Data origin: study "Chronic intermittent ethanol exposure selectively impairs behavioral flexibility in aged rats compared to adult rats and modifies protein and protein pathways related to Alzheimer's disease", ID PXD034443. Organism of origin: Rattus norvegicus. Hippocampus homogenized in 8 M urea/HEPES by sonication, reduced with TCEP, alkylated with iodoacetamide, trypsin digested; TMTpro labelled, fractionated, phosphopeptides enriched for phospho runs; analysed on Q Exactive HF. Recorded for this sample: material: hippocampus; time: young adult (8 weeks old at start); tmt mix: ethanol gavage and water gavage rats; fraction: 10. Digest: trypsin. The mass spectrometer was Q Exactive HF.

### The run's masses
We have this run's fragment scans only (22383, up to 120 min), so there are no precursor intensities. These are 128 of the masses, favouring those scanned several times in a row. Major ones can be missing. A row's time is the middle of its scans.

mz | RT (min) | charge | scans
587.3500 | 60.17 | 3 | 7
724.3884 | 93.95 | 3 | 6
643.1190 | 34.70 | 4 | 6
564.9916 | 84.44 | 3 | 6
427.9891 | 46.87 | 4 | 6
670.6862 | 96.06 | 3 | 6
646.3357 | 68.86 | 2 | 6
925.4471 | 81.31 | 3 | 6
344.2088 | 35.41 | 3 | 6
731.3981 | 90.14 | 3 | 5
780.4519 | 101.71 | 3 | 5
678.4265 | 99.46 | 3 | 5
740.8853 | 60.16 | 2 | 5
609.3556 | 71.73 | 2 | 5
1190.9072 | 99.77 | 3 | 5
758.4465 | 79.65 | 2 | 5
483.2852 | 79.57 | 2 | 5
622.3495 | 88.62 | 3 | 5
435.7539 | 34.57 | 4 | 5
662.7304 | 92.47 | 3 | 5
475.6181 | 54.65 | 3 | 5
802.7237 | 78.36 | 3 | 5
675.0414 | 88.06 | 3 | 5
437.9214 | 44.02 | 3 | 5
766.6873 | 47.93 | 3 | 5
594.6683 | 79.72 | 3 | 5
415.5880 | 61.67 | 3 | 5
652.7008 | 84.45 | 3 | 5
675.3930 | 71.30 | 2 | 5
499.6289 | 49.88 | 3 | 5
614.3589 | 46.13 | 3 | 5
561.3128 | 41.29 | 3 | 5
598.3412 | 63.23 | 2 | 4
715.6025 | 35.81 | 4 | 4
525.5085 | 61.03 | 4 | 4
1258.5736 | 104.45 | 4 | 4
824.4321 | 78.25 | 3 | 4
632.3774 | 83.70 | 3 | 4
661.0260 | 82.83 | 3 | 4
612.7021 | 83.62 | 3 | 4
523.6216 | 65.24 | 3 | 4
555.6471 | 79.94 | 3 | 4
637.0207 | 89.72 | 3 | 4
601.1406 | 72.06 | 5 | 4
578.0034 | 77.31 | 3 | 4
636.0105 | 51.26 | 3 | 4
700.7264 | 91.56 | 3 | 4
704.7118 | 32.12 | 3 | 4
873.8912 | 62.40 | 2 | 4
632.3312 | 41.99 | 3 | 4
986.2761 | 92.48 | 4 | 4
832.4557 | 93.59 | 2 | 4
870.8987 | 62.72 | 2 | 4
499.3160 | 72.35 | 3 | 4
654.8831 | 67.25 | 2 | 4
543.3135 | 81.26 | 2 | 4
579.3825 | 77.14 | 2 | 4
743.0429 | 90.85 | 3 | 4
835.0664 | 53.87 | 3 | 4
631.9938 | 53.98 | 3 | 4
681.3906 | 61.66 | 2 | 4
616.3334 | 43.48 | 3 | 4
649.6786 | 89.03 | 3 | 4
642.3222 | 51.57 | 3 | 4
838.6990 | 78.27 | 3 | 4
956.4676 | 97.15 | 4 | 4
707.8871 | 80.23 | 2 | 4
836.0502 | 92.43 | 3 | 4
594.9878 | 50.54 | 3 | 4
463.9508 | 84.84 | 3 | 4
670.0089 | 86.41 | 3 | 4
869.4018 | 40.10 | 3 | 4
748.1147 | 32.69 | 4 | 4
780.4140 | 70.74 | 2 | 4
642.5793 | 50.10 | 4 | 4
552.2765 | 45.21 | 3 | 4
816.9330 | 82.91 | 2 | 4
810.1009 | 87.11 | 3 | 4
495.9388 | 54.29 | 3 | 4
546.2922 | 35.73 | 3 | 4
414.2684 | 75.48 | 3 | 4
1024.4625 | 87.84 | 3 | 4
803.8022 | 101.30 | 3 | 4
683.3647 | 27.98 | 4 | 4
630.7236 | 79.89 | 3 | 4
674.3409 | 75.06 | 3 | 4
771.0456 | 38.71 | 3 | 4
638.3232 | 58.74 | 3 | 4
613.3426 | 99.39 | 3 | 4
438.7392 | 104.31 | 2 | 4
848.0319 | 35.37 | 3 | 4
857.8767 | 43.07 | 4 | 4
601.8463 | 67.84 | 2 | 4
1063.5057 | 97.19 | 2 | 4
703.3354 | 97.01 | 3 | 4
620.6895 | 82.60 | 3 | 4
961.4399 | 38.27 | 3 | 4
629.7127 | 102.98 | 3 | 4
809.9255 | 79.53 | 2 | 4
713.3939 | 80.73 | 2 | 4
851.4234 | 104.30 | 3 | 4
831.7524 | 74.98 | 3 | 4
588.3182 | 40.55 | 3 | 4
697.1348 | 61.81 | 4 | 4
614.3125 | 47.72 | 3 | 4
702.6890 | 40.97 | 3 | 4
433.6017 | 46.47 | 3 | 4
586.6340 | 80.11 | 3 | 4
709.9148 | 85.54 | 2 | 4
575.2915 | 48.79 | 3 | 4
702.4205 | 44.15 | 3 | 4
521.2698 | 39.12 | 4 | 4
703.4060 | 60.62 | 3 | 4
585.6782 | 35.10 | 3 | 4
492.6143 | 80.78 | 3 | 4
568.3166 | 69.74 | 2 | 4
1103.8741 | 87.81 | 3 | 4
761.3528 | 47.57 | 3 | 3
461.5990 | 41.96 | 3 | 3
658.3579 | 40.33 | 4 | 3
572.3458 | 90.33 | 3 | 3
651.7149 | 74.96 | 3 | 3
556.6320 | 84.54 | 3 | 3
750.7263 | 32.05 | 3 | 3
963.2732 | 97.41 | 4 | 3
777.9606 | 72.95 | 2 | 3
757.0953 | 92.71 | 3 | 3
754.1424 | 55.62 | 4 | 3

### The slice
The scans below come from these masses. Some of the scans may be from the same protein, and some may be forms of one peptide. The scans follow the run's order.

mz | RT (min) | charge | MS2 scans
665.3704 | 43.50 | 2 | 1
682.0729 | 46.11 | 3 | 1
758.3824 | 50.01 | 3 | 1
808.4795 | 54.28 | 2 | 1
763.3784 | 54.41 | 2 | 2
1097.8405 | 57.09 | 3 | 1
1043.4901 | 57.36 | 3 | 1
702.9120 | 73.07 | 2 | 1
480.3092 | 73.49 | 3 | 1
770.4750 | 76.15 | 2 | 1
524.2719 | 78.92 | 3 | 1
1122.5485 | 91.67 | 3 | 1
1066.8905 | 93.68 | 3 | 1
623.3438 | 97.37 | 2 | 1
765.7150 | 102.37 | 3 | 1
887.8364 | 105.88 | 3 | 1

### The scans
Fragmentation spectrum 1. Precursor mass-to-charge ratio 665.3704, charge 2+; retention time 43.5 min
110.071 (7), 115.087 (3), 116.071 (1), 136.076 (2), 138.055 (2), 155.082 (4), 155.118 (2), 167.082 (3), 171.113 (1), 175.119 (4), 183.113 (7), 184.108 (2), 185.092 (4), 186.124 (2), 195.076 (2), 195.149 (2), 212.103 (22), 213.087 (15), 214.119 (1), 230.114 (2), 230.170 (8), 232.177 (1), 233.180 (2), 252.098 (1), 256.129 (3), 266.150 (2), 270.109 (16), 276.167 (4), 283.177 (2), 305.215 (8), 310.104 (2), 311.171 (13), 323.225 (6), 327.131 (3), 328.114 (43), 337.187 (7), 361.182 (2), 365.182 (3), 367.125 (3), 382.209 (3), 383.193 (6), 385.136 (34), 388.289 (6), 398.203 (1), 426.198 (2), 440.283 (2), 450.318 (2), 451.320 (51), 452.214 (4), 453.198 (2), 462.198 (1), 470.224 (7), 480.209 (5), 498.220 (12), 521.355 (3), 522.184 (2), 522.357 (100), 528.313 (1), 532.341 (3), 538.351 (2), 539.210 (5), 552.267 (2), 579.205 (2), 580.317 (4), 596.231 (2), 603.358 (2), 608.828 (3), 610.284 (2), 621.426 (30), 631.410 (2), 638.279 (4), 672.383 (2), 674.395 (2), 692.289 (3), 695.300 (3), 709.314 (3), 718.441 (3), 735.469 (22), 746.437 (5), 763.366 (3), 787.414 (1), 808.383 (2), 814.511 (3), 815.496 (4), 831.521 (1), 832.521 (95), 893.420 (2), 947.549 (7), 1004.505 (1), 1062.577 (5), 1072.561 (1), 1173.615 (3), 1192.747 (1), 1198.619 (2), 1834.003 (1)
Matched peaks: 451.320 [y1], 522.357 [y2], 621.426 [y3], 735.469 [y4], 832.521 [y5], 947.549 [y6], 1062.577 [y7], 580.317 [y8++], 608.828 [y9++], 171.113 [b2], 383.193 [b4], 498.220 [b5], 709.314 [b7], 808.383 [b8], 718.441 [y4-NH3], 815.496 [y5-NH3], 365.182 [b4-H2O], 480.209 [b5-H2O], 692.289 [b7-NH3], 470.224 [a5], 155.082 [int. GP], 184.108 [int. PN-CO], 185.092 [int. PD-CO], 186.124 [int. NV-CO], 212.103 [int. PN], 213.087 [int. PD], 214.119 [int. NV], 270.109 [int. GPD], 311.171 [int. PNV], 327.131 [int. DPN], 328.114 [int. PDD], 382.209 [int. PNVA], 385.136 [int. GPDD], 426.198 [int. DPNV], 539.210 [int. PDDPN], 638.279 [int. PDDPNV], 305.215 [cleaved tag]
Potential peptides: {"LGPDDPNVAK[+304.2071]": 0.99}

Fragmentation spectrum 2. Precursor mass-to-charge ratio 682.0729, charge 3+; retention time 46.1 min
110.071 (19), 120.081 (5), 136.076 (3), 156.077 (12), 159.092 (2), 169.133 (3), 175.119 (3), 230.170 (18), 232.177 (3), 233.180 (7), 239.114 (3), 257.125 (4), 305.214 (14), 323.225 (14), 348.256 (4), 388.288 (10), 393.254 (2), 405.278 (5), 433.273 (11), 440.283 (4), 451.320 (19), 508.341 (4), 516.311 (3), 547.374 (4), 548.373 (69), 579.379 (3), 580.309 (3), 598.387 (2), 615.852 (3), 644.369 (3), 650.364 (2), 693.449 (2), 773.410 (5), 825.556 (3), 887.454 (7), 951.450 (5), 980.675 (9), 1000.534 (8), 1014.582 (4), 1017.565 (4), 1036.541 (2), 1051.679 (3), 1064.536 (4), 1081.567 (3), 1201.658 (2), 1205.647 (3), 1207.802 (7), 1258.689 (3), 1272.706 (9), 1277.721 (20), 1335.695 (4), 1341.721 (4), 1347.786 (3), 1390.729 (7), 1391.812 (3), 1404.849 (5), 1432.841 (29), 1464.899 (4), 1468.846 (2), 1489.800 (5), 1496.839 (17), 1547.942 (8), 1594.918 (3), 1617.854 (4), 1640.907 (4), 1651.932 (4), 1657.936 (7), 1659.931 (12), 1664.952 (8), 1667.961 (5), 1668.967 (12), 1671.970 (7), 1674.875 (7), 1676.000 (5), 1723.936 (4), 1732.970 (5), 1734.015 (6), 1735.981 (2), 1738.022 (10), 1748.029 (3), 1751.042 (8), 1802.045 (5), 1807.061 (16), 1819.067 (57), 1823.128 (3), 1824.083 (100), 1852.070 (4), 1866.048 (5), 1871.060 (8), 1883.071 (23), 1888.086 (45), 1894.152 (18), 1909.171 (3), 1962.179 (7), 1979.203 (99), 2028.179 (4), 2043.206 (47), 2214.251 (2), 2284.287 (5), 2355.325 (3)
Matched peaks: 451.320 [y1], 548.373 [y2], 980.675 [y3], 1207.802 [y5], 1464.899 [y7], 433.273 [b1], 580.309 [b2], 951.450 [b5], 1064.536 [b6], 1496.839 [b7], 1547.942 [y8-CH4SO], 1594.918 [y8-NH3], 516.311 [b2-CH4SO], 644.369 [b3-CH4SO], 773.410 [b4-CH4SO], 887.454 [b5-CH4SO], 1000.534 [b6-CH4SO], 1432.841 [b7-CH4SO], 405.278 [a1], 1036.541 [a6], 1468.846 [a7], 305.214 [cleaved tag]
Potential peptides: {"[+304.2071]-QM[+15.9949]QENLK[+304.2071]PK[+304.2071]": 0.99}

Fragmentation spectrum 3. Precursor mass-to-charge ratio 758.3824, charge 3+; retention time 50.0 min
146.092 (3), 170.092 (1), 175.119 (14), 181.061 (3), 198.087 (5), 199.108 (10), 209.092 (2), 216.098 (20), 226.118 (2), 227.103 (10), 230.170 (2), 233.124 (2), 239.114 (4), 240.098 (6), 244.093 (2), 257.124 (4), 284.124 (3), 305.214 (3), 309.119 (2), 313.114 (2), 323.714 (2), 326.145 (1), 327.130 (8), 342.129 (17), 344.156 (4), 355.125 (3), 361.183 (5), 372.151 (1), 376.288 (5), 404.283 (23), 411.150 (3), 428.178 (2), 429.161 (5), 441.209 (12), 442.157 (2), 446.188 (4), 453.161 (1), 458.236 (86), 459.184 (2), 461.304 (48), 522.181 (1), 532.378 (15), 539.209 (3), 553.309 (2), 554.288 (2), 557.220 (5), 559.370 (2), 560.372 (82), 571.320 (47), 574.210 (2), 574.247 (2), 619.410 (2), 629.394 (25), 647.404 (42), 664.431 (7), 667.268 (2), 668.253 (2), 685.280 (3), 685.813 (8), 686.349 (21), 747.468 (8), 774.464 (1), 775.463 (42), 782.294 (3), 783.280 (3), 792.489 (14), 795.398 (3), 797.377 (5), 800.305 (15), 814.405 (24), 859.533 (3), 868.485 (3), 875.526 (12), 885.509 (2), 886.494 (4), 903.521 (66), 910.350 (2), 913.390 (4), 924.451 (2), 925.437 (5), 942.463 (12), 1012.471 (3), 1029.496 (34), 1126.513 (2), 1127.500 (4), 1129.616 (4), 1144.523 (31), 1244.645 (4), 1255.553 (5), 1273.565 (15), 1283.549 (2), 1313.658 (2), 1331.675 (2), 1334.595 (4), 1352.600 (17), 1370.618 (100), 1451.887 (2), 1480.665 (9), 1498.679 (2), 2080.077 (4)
Matched peaks: 175.119 [y1], 361.183 [y3], 458.236 [y4], 571.320 [y5], 686.349 [y6], 814.405 [y7], 942.463 [y8], 1029.496 [y9], 1144.523 [y10], 1273.565 [y11], 1370.618 [y12], 685.813 [y12++], 1498.679 [y13], 404.283 [b1], 461.304 [b2], 560.372 [b3], 647.404 [b4], 775.463 [b5], 903.521 [b6], 1129.616 [b8], 1244.645 [b9], 1331.675 [b10], 344.156 [y3-NH3], 441.209 [y4-NH3], 553.309 [y5-H2O], 554.288 [y5-NH3], 797.377 [y7-NH3], 924.451 [y8-H2O], 925.437 [y8-NH3], 1012.471 [y9-NH3], 1126.513 [y10-H2O], 1127.500 [y10-NH3], 1255.553 [y11-H2O], 1352.600 [y12-H2O], 1480.665 [y13-H2O], 629.394 [b4-H2O], 885.509 [b6-H2O], 886.494 [b6-NH3], 1313.658 [b10-H2O], 376.288 [a1], 532.378 [a3], 619.410 [a4], 747.468 [a5], 875.526 [a6], 198.087 [int. SQ-H2O], 199.108 [int. PE-CO], 209.092 [int. PE-H2O], 216.098 [int. SQ], 226.118 [int. QP], 227.103 [int. PE], 244.093 [int. QD], 257.124 [int. QQ], 284.124 [int. PGE], 342.129 [int. PED], 372.151 [int. QQD], 429.161 [int. PEDS], 459.184 [int. DSQQ], 557.220 [int. PEDSQ], 685.280 [int. PEDSQQ], 305.214 [cleaved tag]
Potential peptides: {"[+304.2071]-VGVSQQPEDSQQDLPGER": 0.99}

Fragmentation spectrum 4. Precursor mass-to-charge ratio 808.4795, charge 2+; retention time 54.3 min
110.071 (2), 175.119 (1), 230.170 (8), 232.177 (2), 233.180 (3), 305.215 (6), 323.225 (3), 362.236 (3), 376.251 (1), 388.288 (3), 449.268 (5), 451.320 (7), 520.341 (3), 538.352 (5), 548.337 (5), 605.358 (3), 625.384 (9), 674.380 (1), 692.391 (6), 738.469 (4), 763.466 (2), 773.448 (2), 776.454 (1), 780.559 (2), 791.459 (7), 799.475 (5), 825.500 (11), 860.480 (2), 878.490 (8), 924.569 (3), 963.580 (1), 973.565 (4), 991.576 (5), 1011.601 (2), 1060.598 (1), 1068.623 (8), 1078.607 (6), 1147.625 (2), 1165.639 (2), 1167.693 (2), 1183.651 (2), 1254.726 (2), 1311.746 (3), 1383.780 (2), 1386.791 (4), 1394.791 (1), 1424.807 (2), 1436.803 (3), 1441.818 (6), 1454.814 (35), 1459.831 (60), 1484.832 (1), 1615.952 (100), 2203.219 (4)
Matched peaks: 451.320 [y1], 538.352 [y2], 625.384 [y3], 738.469 [y4], 825.500 [y5], 924.569 [y6], 1011.601 [y7], 1068.623 [y8], 1167.693 [y9], 1254.726 [y10], 362.236 [b1], 449.268 [b2], 548.337 [b3], 605.358 [b4], 692.391 [b5], 791.459 [b6], 878.490 [b7], 991.576 [b8], 1078.607 [b9], 1165.639 [b10], 674.380 [b5-H2O], 773.448 [b6-H2O], 860.480 [b7-H2O], 973.565 [b8-H2O], 1060.598 [b9-H2O], 1147.625 [b10-H2O], 520.341 [a3], 763.466 [a6], 963.580 [a8], 799.475 [precursor-H2O++], 1615.952 [precursor], 305.215 [cleaved tag]
Potential peptides: {"[+304.2071]-GSVGSVSLSSK[+304.2071]": 0.99}

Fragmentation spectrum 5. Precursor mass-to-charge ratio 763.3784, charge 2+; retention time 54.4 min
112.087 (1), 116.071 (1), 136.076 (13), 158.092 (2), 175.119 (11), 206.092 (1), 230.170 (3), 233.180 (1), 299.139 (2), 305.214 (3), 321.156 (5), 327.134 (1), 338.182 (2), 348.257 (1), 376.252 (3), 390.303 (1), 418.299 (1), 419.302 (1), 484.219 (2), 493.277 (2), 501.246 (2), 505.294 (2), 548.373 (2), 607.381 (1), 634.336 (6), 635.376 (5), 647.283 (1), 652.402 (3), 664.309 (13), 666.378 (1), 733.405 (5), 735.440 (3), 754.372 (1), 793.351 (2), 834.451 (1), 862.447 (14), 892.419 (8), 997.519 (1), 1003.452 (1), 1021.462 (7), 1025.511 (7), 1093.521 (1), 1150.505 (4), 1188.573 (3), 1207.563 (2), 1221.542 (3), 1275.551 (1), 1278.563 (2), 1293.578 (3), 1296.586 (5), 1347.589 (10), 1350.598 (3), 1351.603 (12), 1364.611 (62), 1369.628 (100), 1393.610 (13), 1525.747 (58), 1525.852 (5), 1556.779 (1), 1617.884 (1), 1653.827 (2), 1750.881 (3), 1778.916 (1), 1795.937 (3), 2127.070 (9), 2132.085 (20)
Matched peaks: 175.119 [y1], 338.182 [y2], 501.246 [y3], 664.309 [y4], 793.351 [y5], 892.419 [y6], 1021.462 [y7], 1150.505 [y8], 376.252 [b1], 505.294 [b2], 634.336 [b3], 733.405 [b4], 862.447 [b5], 1025.511 [b6], 1188.573 [b7], 158.092 [y1-NH3], 321.156 [y2-NH3], 484.219 [y3-NH3], 647.283 [y4-NH3], 1003.452 [y7-H2O], 348.257 [a1], 834.451 [a5], 997.519 [a6], 754.372 [precursor-H2O++], 1525.747 [precursor], 112.087 [Imm-R-NH3], 136.076 [Imm-Y], 305.214 [cleaved tag]
Potential peptides: {"[+304.2071]-AEEVEYYYR": 0.99}

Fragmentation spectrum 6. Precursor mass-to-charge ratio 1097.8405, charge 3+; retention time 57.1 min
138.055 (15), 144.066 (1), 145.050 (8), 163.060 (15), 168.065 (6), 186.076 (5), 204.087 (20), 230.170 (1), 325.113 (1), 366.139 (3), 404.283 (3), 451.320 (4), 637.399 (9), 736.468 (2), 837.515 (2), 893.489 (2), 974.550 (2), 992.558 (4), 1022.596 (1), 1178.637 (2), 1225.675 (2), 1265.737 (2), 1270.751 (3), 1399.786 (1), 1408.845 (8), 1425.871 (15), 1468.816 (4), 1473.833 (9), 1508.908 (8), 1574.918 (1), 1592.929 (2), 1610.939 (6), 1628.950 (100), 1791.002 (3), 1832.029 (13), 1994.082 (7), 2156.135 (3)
Matched peaks: 451.320 [y1], 637.399 [y2], 736.468 [y3], 837.515 [y4], 1022.596 [y6], 404.283 [b1], 138.055 [ox HexNAc fragment], 144.066 [ox HexNAc fragment], 168.065 [ox HexNAc-2H2O], 186.076 [ox HexNAc-H2O], 204.087 [ox HexNAc], 366.139 [ox HexHexNAc], 1425.871 [Y0], 1628.950 [Y1], 1832.029 [Y2], 1994.082 [Y3], 2156.135 [Y4]
Potential peptides: {"[+304.2071]-VN[+1864.6342]ATVWK[+304.2071] as its M+1 isotope": 0.90}

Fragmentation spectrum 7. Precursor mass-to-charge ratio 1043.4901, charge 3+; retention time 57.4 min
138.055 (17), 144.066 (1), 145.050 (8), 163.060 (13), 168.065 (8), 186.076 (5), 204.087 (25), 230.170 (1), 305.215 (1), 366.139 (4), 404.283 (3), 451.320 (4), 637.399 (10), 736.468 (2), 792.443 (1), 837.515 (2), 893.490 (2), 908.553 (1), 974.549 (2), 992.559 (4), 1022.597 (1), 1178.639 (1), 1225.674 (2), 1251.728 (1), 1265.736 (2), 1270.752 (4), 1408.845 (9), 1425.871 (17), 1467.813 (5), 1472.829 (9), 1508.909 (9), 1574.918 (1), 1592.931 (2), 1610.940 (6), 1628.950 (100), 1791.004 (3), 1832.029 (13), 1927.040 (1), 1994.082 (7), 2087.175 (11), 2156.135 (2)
Matched peaks: 451.320 [y1], 637.399 [y2], 736.468 [y3], 837.515 [y4], 908.553 [y5], 1022.597 [y6], 404.283 [b1], 138.055 [ox HexNAc fragment], 144.066 [ox HexNAc fragment], 168.065 [ox HexNAc-2H2O], 186.076 [ox HexNAc-H2O], 204.087 [ox HexNAc], 366.139 [ox HexHexNAc], 1425.871 [Y0], 1628.950 [Y1], 1832.029 [Y2], 1994.082 [Y3], 2156.135 [Y4], 305.215 [cleaved tag]
Potential peptides: {"[+304.2071]-VN[+1702.5813]ATVWK[+304.2071]": 0.90}

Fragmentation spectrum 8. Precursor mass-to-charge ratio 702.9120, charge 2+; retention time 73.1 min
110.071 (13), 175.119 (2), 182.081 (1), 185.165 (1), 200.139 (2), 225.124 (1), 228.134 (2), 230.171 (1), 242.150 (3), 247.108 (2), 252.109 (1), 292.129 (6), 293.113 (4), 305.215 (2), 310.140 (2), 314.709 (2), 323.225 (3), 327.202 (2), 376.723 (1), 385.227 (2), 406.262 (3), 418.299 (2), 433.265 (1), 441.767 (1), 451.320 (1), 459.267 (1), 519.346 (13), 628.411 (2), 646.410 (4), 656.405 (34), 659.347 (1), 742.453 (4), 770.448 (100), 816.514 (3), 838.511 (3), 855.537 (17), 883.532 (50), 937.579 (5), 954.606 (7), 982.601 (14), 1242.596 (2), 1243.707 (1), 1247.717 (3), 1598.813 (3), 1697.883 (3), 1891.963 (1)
Matched peaks: 182.081 [y1], 310.140 [y2], 406.262 [b1], 519.346 [b2], 656.405 [b3], 770.448 [b4], 883.532 [b5], 982.601 [b6], 292.129 [y2-H2O], 293.113 [y2-NH3], 376.723 [b4-H2O++], 433.265 [b5-H2O++], 628.411 [a3], 742.453 [a4], 855.537 [a5], 954.606 [a6], 200.139 [int. NL-CO], 228.134 [int. NL], 242.150 [int. IQ], 252.109 [int. HN], 327.202 [int. NLV], 110.071 [Imm-H], 305.215 [cleaved tag]
Potential peptides: {"[+304.2071]-TLHNLVIQY": 0.99}

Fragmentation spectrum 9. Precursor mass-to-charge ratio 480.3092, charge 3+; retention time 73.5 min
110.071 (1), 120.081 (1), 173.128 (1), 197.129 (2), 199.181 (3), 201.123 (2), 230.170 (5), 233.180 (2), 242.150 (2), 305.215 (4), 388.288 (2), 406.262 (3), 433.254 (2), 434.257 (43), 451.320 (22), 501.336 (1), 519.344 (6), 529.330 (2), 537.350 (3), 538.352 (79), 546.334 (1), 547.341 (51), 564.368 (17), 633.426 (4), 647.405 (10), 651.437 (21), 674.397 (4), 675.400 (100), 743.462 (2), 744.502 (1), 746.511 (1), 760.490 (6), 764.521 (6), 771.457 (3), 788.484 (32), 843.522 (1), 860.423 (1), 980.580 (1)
Matched peaks: 451.320 [y1], 538.352 [y2], 651.437 [y3], 764.521 [y4], 434.257 [b1], 547.341 [b2], 675.400 [b3], 788.484 [b4], 633.426 [y3-H2O], 746.511 [y4-H2O], 529.330 [b2-H2O], 771.457 [b4-NH3], 406.262 [a1], 519.344 [a2], 647.405 [a3], 760.490 [a4], 173.128 [int. LS-CO], 201.123 [int. LS], 242.150 [int. LQ], 305.215 [cleaved tag]
Potential peptides: {"[+304.2071]-ELQLLSK[+304.2071]": 0.99}

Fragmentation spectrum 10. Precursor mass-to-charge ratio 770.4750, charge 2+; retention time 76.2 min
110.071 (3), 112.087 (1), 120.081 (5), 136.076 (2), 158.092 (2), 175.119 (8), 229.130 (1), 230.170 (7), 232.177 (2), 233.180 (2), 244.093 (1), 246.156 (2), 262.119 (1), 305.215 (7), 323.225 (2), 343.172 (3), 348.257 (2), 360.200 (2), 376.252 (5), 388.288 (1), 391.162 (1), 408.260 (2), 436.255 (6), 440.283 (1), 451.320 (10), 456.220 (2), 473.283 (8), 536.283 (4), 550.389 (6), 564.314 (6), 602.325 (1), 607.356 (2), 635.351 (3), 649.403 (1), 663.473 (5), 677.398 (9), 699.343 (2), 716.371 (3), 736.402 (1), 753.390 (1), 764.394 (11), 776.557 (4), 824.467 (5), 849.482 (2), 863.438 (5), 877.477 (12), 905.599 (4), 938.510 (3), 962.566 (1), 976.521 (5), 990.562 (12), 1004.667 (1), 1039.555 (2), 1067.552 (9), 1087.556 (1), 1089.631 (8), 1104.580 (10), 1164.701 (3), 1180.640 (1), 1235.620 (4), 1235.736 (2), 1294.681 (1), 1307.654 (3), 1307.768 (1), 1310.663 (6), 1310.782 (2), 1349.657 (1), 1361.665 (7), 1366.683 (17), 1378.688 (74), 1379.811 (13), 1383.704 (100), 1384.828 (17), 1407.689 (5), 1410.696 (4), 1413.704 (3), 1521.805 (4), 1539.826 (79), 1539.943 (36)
Matched peaks: 451.320 [y1], 550.389 [y2], 663.473 [y3], 776.557 [y4], 905.599 [y5], 1004.667 [y6], 1164.701 [y7], 376.252 [b1], 536.283 [b2], 635.351 [b3], 764.394 [b4], 877.477 [b5], 990.562 [b6], 1089.631 [b7], 348.257 [a1], 607.356 [a3], 736.402 [a4], 849.482 [a5], 962.566 [a6], 1539.943 [precursor], 305.215 [cleaved tag]
Potential peptides: {"[+304.2071]-AC[+57.0215]VELLVK[+304.2071]": 0.99}

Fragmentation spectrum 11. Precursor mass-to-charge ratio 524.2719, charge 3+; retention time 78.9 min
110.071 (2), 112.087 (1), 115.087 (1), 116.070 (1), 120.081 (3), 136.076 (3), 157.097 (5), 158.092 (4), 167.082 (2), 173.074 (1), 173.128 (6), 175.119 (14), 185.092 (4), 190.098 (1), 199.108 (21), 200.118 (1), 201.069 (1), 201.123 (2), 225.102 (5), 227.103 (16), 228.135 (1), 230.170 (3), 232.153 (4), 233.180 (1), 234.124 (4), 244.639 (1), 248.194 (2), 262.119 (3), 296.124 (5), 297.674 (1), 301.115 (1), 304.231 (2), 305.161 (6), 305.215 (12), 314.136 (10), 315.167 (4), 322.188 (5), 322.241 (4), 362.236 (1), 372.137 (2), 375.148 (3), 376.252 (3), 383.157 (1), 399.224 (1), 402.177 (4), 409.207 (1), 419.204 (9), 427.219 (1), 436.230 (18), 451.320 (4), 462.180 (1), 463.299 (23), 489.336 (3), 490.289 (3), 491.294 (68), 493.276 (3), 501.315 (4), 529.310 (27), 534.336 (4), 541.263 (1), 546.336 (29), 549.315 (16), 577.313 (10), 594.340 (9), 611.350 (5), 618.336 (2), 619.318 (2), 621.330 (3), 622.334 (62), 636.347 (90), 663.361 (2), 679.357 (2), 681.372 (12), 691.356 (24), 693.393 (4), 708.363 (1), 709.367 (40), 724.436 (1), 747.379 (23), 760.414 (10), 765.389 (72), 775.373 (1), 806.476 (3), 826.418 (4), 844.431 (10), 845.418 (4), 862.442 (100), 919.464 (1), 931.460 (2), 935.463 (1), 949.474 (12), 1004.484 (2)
Matched peaks: 175.119 [y1], 322.188 [y2], 436.230 [y3], 549.315 [y4], 636.347 [y5], 765.389 [y6], 862.442 [y7], 949.474 [y8], 491.294 [b1], 622.334 [b2], 709.367 [b3], 935.463 [b5], 158.092 [y1-NH3], 305.161 [y2-NH3], 419.204 [y3-NH3], 618.336 [y5-H2O], 619.318 [y5-NH3], 747.379 [y6-H2O], 844.431 [y7-H2O], 845.418 [y7-NH3], 931.460 [y8-H2O], 691.356 [b3-H2O], 1004.484 [b6-H2O], 463.299 [a1], 594.340 [a2], 681.372 [a3], 157.097 [int. SP-CO], 167.082 [int. SP-H2O], 173.128 [int. SI-CO], 185.092 [int. SP], 199.108 [int. PE-CO], 201.123 [int. SI], 227.103 [int. PE], 228.135 [int. IN], 234.124 [int. NF-CO], 262.119 [int. NF], 296.124 [int. SPE-H2O], 314.136 [int. SPE], 315.167 [int. SIN], 427.219 [int. PESI], 541.263 [int. PESIN], 112.087 [Imm-R-NH3], 120.081 [Imm-F], 305.215 [cleaved tag]
Potential peptides: {"[+304.2071]-WMSPESINFR": 0.99}

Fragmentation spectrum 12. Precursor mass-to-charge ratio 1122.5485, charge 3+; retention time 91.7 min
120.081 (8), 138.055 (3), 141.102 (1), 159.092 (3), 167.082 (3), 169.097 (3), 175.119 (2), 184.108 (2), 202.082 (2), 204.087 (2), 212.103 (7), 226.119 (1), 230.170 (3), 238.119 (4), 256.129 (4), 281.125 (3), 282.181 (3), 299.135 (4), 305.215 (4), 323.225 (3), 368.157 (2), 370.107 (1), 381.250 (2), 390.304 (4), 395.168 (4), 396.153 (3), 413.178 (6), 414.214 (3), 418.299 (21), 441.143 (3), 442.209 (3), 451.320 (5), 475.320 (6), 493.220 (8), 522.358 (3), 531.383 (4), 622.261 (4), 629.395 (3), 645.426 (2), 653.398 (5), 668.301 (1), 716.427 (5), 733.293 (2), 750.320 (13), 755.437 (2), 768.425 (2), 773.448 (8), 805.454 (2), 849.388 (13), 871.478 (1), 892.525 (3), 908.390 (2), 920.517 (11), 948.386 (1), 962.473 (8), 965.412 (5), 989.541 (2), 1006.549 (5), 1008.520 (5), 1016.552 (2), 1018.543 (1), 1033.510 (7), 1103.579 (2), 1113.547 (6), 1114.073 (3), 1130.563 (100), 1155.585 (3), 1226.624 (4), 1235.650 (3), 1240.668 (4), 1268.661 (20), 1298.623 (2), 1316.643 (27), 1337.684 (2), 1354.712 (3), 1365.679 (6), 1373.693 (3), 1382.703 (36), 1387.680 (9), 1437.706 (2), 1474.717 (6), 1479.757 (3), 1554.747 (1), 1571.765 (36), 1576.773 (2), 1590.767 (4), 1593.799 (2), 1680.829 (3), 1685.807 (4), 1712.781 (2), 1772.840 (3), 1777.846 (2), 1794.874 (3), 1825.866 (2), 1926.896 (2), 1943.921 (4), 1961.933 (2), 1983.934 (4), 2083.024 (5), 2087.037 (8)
Matched peaks: 175.119 [y1], 493.220 [y4], 622.261 [y5], 750.320 [y6], 849.388 [y7], 962.473 [y8], 1033.510 [y9], 1130.563 [y10], 1316.643 [y11], 1387.680 [y12], 1474.717 [y13], 1571.765 [y14], 1685.807 [y15], 1772.840 [y16], 1983.934 [y18], 418.299 [b1], 475.320 [b2], 629.395 [b4], 716.427 [b5], 773.448 [b6], 920.517 [b7], 1268.661 [b10], 1382.703 [b11], 1479.757 [b12], 1593.799 [b13], 1680.829 [b14], 1794.874 [b15], 733.293 [y6-NH3], 1298.623 [y11-H2O], 1554.747 [y14-NH3], 755.437 [b6-H2O], 989.541 [b8-H2O], 1103.579 [b9-H2O], 1365.679 [b11-NH3], 1576.773 [b13-NH3], 1777.846 [b15-NH3], 1961.933 [b17-NH3], 390.304 [a1], 892.525 [a7], 1240.668 [a10], 1354.712 [a11], 141.102 [int. PA-CO], 169.097 [int. PA], 184.108 [int. NP-CO], 202.082 [int. SN], 212.103 [int. NP], 238.119 [int. PSA-H2O], 256.129 [int. PSA], 281.125 [int. PNS-H2O], 282.181 [int. PAL], 299.135 [int. PNS], 381.250 [int. PALV], 413.178 [int. NPNS], 442.209 [int. PSAW], 120.081 [Imm-F], 159.092 [Imm-W], 305.215 [cleaved tag]
Potential peptides: {"[+304.2071]-IGPGSGFSNFNPNSNPSAWPALVQEGTC[+57.0215]R": 0.99}

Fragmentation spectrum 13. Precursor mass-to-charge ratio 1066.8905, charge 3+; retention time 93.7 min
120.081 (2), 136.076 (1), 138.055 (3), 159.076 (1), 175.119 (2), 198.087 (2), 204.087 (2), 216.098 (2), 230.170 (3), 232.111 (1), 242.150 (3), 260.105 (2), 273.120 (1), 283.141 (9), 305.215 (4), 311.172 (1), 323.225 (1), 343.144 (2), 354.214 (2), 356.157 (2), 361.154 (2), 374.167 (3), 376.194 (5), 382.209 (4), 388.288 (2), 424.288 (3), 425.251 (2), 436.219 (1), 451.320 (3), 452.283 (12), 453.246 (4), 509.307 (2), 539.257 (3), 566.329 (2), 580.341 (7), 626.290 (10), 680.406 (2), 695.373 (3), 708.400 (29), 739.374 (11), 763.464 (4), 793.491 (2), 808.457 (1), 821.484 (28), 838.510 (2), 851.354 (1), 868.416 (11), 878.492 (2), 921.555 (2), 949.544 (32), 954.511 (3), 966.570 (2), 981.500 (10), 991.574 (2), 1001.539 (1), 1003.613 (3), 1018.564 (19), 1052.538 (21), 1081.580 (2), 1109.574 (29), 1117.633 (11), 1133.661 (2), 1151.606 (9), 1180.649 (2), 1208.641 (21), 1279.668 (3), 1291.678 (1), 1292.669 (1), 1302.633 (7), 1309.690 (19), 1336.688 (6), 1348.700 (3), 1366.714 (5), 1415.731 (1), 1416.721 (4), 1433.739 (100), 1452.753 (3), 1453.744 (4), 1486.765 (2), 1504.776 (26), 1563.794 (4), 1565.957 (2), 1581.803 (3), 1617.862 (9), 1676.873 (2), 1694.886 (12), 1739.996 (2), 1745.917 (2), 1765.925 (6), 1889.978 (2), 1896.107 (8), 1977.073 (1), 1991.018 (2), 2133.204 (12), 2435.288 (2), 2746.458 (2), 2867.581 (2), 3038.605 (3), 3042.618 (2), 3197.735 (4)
Matched peaks: 175.119 [y1], 376.194 [y4], 539.257 [y5], 626.290 [y6], 739.374 [y7], 868.416 [y8], 981.500 [y9], 1052.538 [y10], 1151.606 [y11], 1279.668 [y12], 1336.688 [y13], 1433.739 [y14], 1504.776 [y15], 1617.862 [y16], 1745.917 [y17], 1889.978 [y19], 1991.018 [y20], 452.283 [b1], 509.307 [b2], 580.341 [b3], 708.400 [b4], 821.484 [b5], 949.544 [b6], 1109.574 [b7], 1208.641 [b8], 1309.690 [b9], 1366.714 [b10], 1453.744 [b11], 1581.803 [b12], 1694.886 [b13], 1765.925 [b14], 1415.731 [y14-H2O], 1416.721 [y14-NH3], 1486.765 [y15-H2O], 1291.678 [b9-H2O], 1292.669 [b9-NH3], 1348.700 [b10-H2O], 1563.794 [b12-H2O], 1676.873 [b13-H2O], 424.288 [a1], 680.406 [a4], 793.491 [a5], 1081.580 [a7], 1180.649 [a8], 159.076 [int. TG], 198.087 [int. SQ-H2O], 216.098 [int. SQ], 232.111 [int. C[+57.0215]V-CO], 242.150 [int. QL], 260.105 [int. C[+57.0215]V], 273.120 [int. GSQ], 283.141 [int. PGQ], 343.144 [int. C[+57.0215]VT-H2O], 361.154 [int. C[+57.0215]VT], 374.167 [int. TGSQ], 382.209 [int. PGQV], 453.246 [int. PGQVA], 566.329 [int. PGQVAL], 120.081 [Imm-F], 136.076 [Imm-Y], 305.215 [cleaved tag]
Potential peptides: {"[+304.2071]-FGAQLQC[+57.0215]VTGSQLAPGQVALEISYGGSR": 0.99}
Likely interfering peptide: [+304.2071]-FPTFNFEDPK[+304.2071]FEVLDK[+304.2071]PQS (3+), giving 763.464 [y4], 878.492 [y5], 991.574 [y6], 1302.633 [b8], 1896.107 [y11], 2435.288 [b15], 2746.458 [y18], 2867.581 [b16]

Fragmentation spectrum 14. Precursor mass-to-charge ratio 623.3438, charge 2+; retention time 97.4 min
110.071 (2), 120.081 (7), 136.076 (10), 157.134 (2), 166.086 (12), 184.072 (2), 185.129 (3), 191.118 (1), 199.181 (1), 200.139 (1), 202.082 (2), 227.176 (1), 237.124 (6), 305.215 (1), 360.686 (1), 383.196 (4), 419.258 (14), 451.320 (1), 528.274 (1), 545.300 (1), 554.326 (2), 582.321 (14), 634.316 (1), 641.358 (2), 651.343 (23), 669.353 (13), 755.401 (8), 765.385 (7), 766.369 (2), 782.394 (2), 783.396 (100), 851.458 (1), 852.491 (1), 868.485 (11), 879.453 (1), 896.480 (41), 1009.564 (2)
Matched peaks: 166.086 [y1], 237.124 [y2], 419.258 [b1], 582.321 [b2], 669.353 [b3], 783.396 [b4], 896.480 [b5], 1009.564 [b6], 651.343 [b3-H2O], 765.385 [b4-H2O], 766.369 [b4-NH3], 879.453 [b5-NH3], 554.326 [a2], 641.358 [a3], 755.401 [a4], 868.485 [a5], 157.134 [int. LA-CO], 184.072 [int. SN-H2O], 185.129 [int. LA], 199.181 [int. LL-CO], 202.082 [int. SN], 227.176 [int. LL], 120.081 [Imm-F], 136.076 [Imm-Y], 305.215 [cleaved tag]
Potential peptides: {"[+304.2071]-NYSNLLAF": 0.99}

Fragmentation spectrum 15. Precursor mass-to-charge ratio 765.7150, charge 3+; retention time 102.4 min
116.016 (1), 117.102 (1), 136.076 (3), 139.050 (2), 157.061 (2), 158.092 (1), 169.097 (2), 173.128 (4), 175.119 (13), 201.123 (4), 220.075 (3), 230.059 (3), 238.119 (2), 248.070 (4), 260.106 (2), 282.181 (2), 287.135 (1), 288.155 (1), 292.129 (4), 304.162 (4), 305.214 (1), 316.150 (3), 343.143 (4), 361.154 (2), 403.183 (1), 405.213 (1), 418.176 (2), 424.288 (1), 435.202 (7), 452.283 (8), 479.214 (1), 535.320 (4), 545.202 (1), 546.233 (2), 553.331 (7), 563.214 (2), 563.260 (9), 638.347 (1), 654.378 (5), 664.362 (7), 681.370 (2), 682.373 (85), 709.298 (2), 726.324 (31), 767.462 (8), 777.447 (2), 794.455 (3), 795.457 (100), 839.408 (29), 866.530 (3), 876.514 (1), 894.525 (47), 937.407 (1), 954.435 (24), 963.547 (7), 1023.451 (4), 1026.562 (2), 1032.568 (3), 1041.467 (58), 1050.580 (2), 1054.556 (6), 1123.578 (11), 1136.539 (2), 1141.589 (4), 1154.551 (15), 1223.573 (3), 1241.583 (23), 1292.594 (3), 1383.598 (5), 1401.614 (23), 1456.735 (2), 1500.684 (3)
Matched peaks: 175.119 [y1], 304.162 [y2], 435.202 [y3], 563.260 [y4], 726.324 [y5], 839.408 [y6], 954.435 [y7], 1041.467 [y8], 1154.551 [y9], 1241.583 [y10], 1401.614 [y11], 1500.684 [y12], 452.283 [b1], 553.331 [b2], 682.373 [b3], 795.457 [b4], 894.525 [b5], 1054.556 [b6], 1141.589 [b7], 1456.735 [b10], 158.092 [y1-NH3], 287.135 [y2-NH3], 418.176 [y3-NH3], 546.233 [y4-NH3], 709.298 [y5-NH3], 937.407 [y7-NH3], 1023.451 [y8-H2O], 1136.539 [y9-H2O], 1223.573 [y10-H2O], 1383.598 [y11-H2O], 535.320 [b2-H2O], 664.362 [b3-H2O], 777.447 [b4-H2O], 876.514 [b5-H2O], 1123.578 [b7-H2O], 424.288 [a1], 654.378 [a3], 767.462 [a4], 866.530 [a5], 1026.562 [a6], 173.128 [int. SL-CO], 201.123 [int. SL], 220.075 [int. C[+57.0215]S-CO], 230.059 [int. C[+57.0215]S-H2O], 248.070 [int. C[+57.0215]S], 260.106 [int. VC[+57.0215]], 288.155 [int. SLS], 292.129 [int. YQ], 316.150 [int. LSD], 343.143 [int. C[+57.0215]SL-H2O], 361.154 [int. C[+57.0215]SL], 403.183 [int. SLSD], 405.213 [int. IYQ], 479.214 [int. SDIY], 136.076 [Imm-Y], 305.214 [cleaved tag]
Potential peptides: {"[+304.2071]-FTELVC[+57.0215]SLSDIYQMER": 0.99}

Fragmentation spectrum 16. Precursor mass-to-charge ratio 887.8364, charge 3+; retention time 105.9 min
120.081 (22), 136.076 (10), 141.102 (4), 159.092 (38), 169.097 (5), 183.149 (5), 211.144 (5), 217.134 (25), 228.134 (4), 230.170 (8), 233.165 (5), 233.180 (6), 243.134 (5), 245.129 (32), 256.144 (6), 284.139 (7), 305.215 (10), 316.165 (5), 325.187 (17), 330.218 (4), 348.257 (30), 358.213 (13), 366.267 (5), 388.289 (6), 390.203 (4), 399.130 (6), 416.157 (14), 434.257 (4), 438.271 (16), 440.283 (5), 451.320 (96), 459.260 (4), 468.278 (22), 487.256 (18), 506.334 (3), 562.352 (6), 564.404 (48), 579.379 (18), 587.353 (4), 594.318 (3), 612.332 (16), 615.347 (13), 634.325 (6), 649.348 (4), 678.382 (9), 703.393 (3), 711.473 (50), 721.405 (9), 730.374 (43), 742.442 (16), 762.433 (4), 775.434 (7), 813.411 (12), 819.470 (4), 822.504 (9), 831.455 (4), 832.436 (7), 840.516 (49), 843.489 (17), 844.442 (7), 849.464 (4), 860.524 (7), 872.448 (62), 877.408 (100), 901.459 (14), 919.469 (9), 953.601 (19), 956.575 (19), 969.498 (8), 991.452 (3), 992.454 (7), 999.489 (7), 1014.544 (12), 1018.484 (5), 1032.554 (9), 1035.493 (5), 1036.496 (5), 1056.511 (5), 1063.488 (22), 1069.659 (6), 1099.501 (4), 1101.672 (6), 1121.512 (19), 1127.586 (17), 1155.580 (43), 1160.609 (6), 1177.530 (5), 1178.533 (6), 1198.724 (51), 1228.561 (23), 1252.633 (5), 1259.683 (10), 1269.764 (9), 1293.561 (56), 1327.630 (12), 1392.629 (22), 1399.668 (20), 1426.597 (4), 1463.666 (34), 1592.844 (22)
Matched peaks: 451.320 [y1], 579.379 [y2], 742.442 [y3], 843.489 [y4], 956.575 [y5], 1069.659 [y6], 468.278 [b1], 612.332 [b3], 872.448 [b5], 969.498 [b6], 1155.580 [b7], 1252.633 [b8], 1592.844 [b11], 562.352 [y2-NH3], 594.318 [b3-H2O], 440.283 [a1], 1127.586 [a7], 325.187 [int. PLN], 438.271 [int. PLNL], 721.405 [int. PWPLNL], 136.076 [Imm-Y], 159.092 [Imm-W], 305.215 [cleaved tag]
Potential peptides: {"[+304.2071]-YGSPYPWPLNLILTYQK[+304.2071]": 0.99}

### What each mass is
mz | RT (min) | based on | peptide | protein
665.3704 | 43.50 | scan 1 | LGPDDPNVAK[+304.2071] | Klc1
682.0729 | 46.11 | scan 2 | [+304.2071]-QM[+15.9949]QENLK[+304.2071]PK[+304.2071] | Ptk2b
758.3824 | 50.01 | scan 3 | [+304.2071]-VGVSQQPEDSQQDLPGER | Plxnb2
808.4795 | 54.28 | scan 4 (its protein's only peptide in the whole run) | [+304.2071]-GSVGSVSLSSK[+304.2071] | Efr3a (rests on one peptide)
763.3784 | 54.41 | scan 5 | [+304.2071]-AEEVEYYYR | a variant or close relative of Klc1
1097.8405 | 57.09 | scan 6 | [+304.2071]-VN[+1864.6342]ATVWK[+304.2071] as its M+1 isotope | Adgrg1
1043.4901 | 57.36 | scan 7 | [+304.2071]-VN[+1702.5813]ATVWK[+304.2071] | Adgrg1
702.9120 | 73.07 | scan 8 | [+304.2071]-TLHNLVIQY | Klc1 (or a close relative)
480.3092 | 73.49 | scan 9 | [+304.2071]-ELQLLSK[+304.2071] | Adgrg1
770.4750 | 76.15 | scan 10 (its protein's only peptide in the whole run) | [+304.2071]-AC[+57.0215]VELLVK[+304.2071] | Ankib1 (rests on one peptide)
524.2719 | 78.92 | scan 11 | [+304.2071]-WMSPESINFR | Ptk2b
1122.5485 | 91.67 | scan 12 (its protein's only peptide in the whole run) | [+304.2071]-IGPGSGFSNFNPNSNPSAWPALVQEGTC[+57.0215]R | Tnrc6b (rests on one peptide)
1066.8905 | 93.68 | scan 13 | [+304.2071]-FGAQLQC[+57.0215]VTGSQLAPGQVALEISYGGSR | Plxnb2
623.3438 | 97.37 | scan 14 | [+304.2071]-NYSNLLAF | Mtx2
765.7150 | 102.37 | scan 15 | [+304.2071]-FTELVC[+57.0215]SLSDIYQMER | Ptk2b
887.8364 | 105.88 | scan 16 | [+304.2071]-YGSPYPWPLNLILTYQK[+304.2071] | Mtx2

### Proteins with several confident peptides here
- Scans 1, 5 and 8: 3 peptides of Kinesin light chain 1 (Klc1, P37285) or of its close relatives.
- Scans 2, 11 and 15: 3 peptides of Protein-tyrosine kinase 2-beta (Ptk2b, P70600). These scans cover residues 217-225, 591-600 and 672-687 of its 1009 residues.
- Scans 3 and 13: 2 peptides of Plexin-B2 (Plxnb2, A6K7K6). These scans cover residues 945-972 and 1564-1581 of its 1841 residues.
- Scans 6, 7 and 9: 2 peptides of Adhesion G-protein coupled receptor G1 (Adgrg1, Q8K3V3). These scans cover residues 182-188 and 233-239 of its 687 residues.
- Scans 14 and 16: 2 peptides of Metaxin-2 (Mtx2, F7FAZ7). These scans cover residues 145-161 and 238-245 of its 263 residues.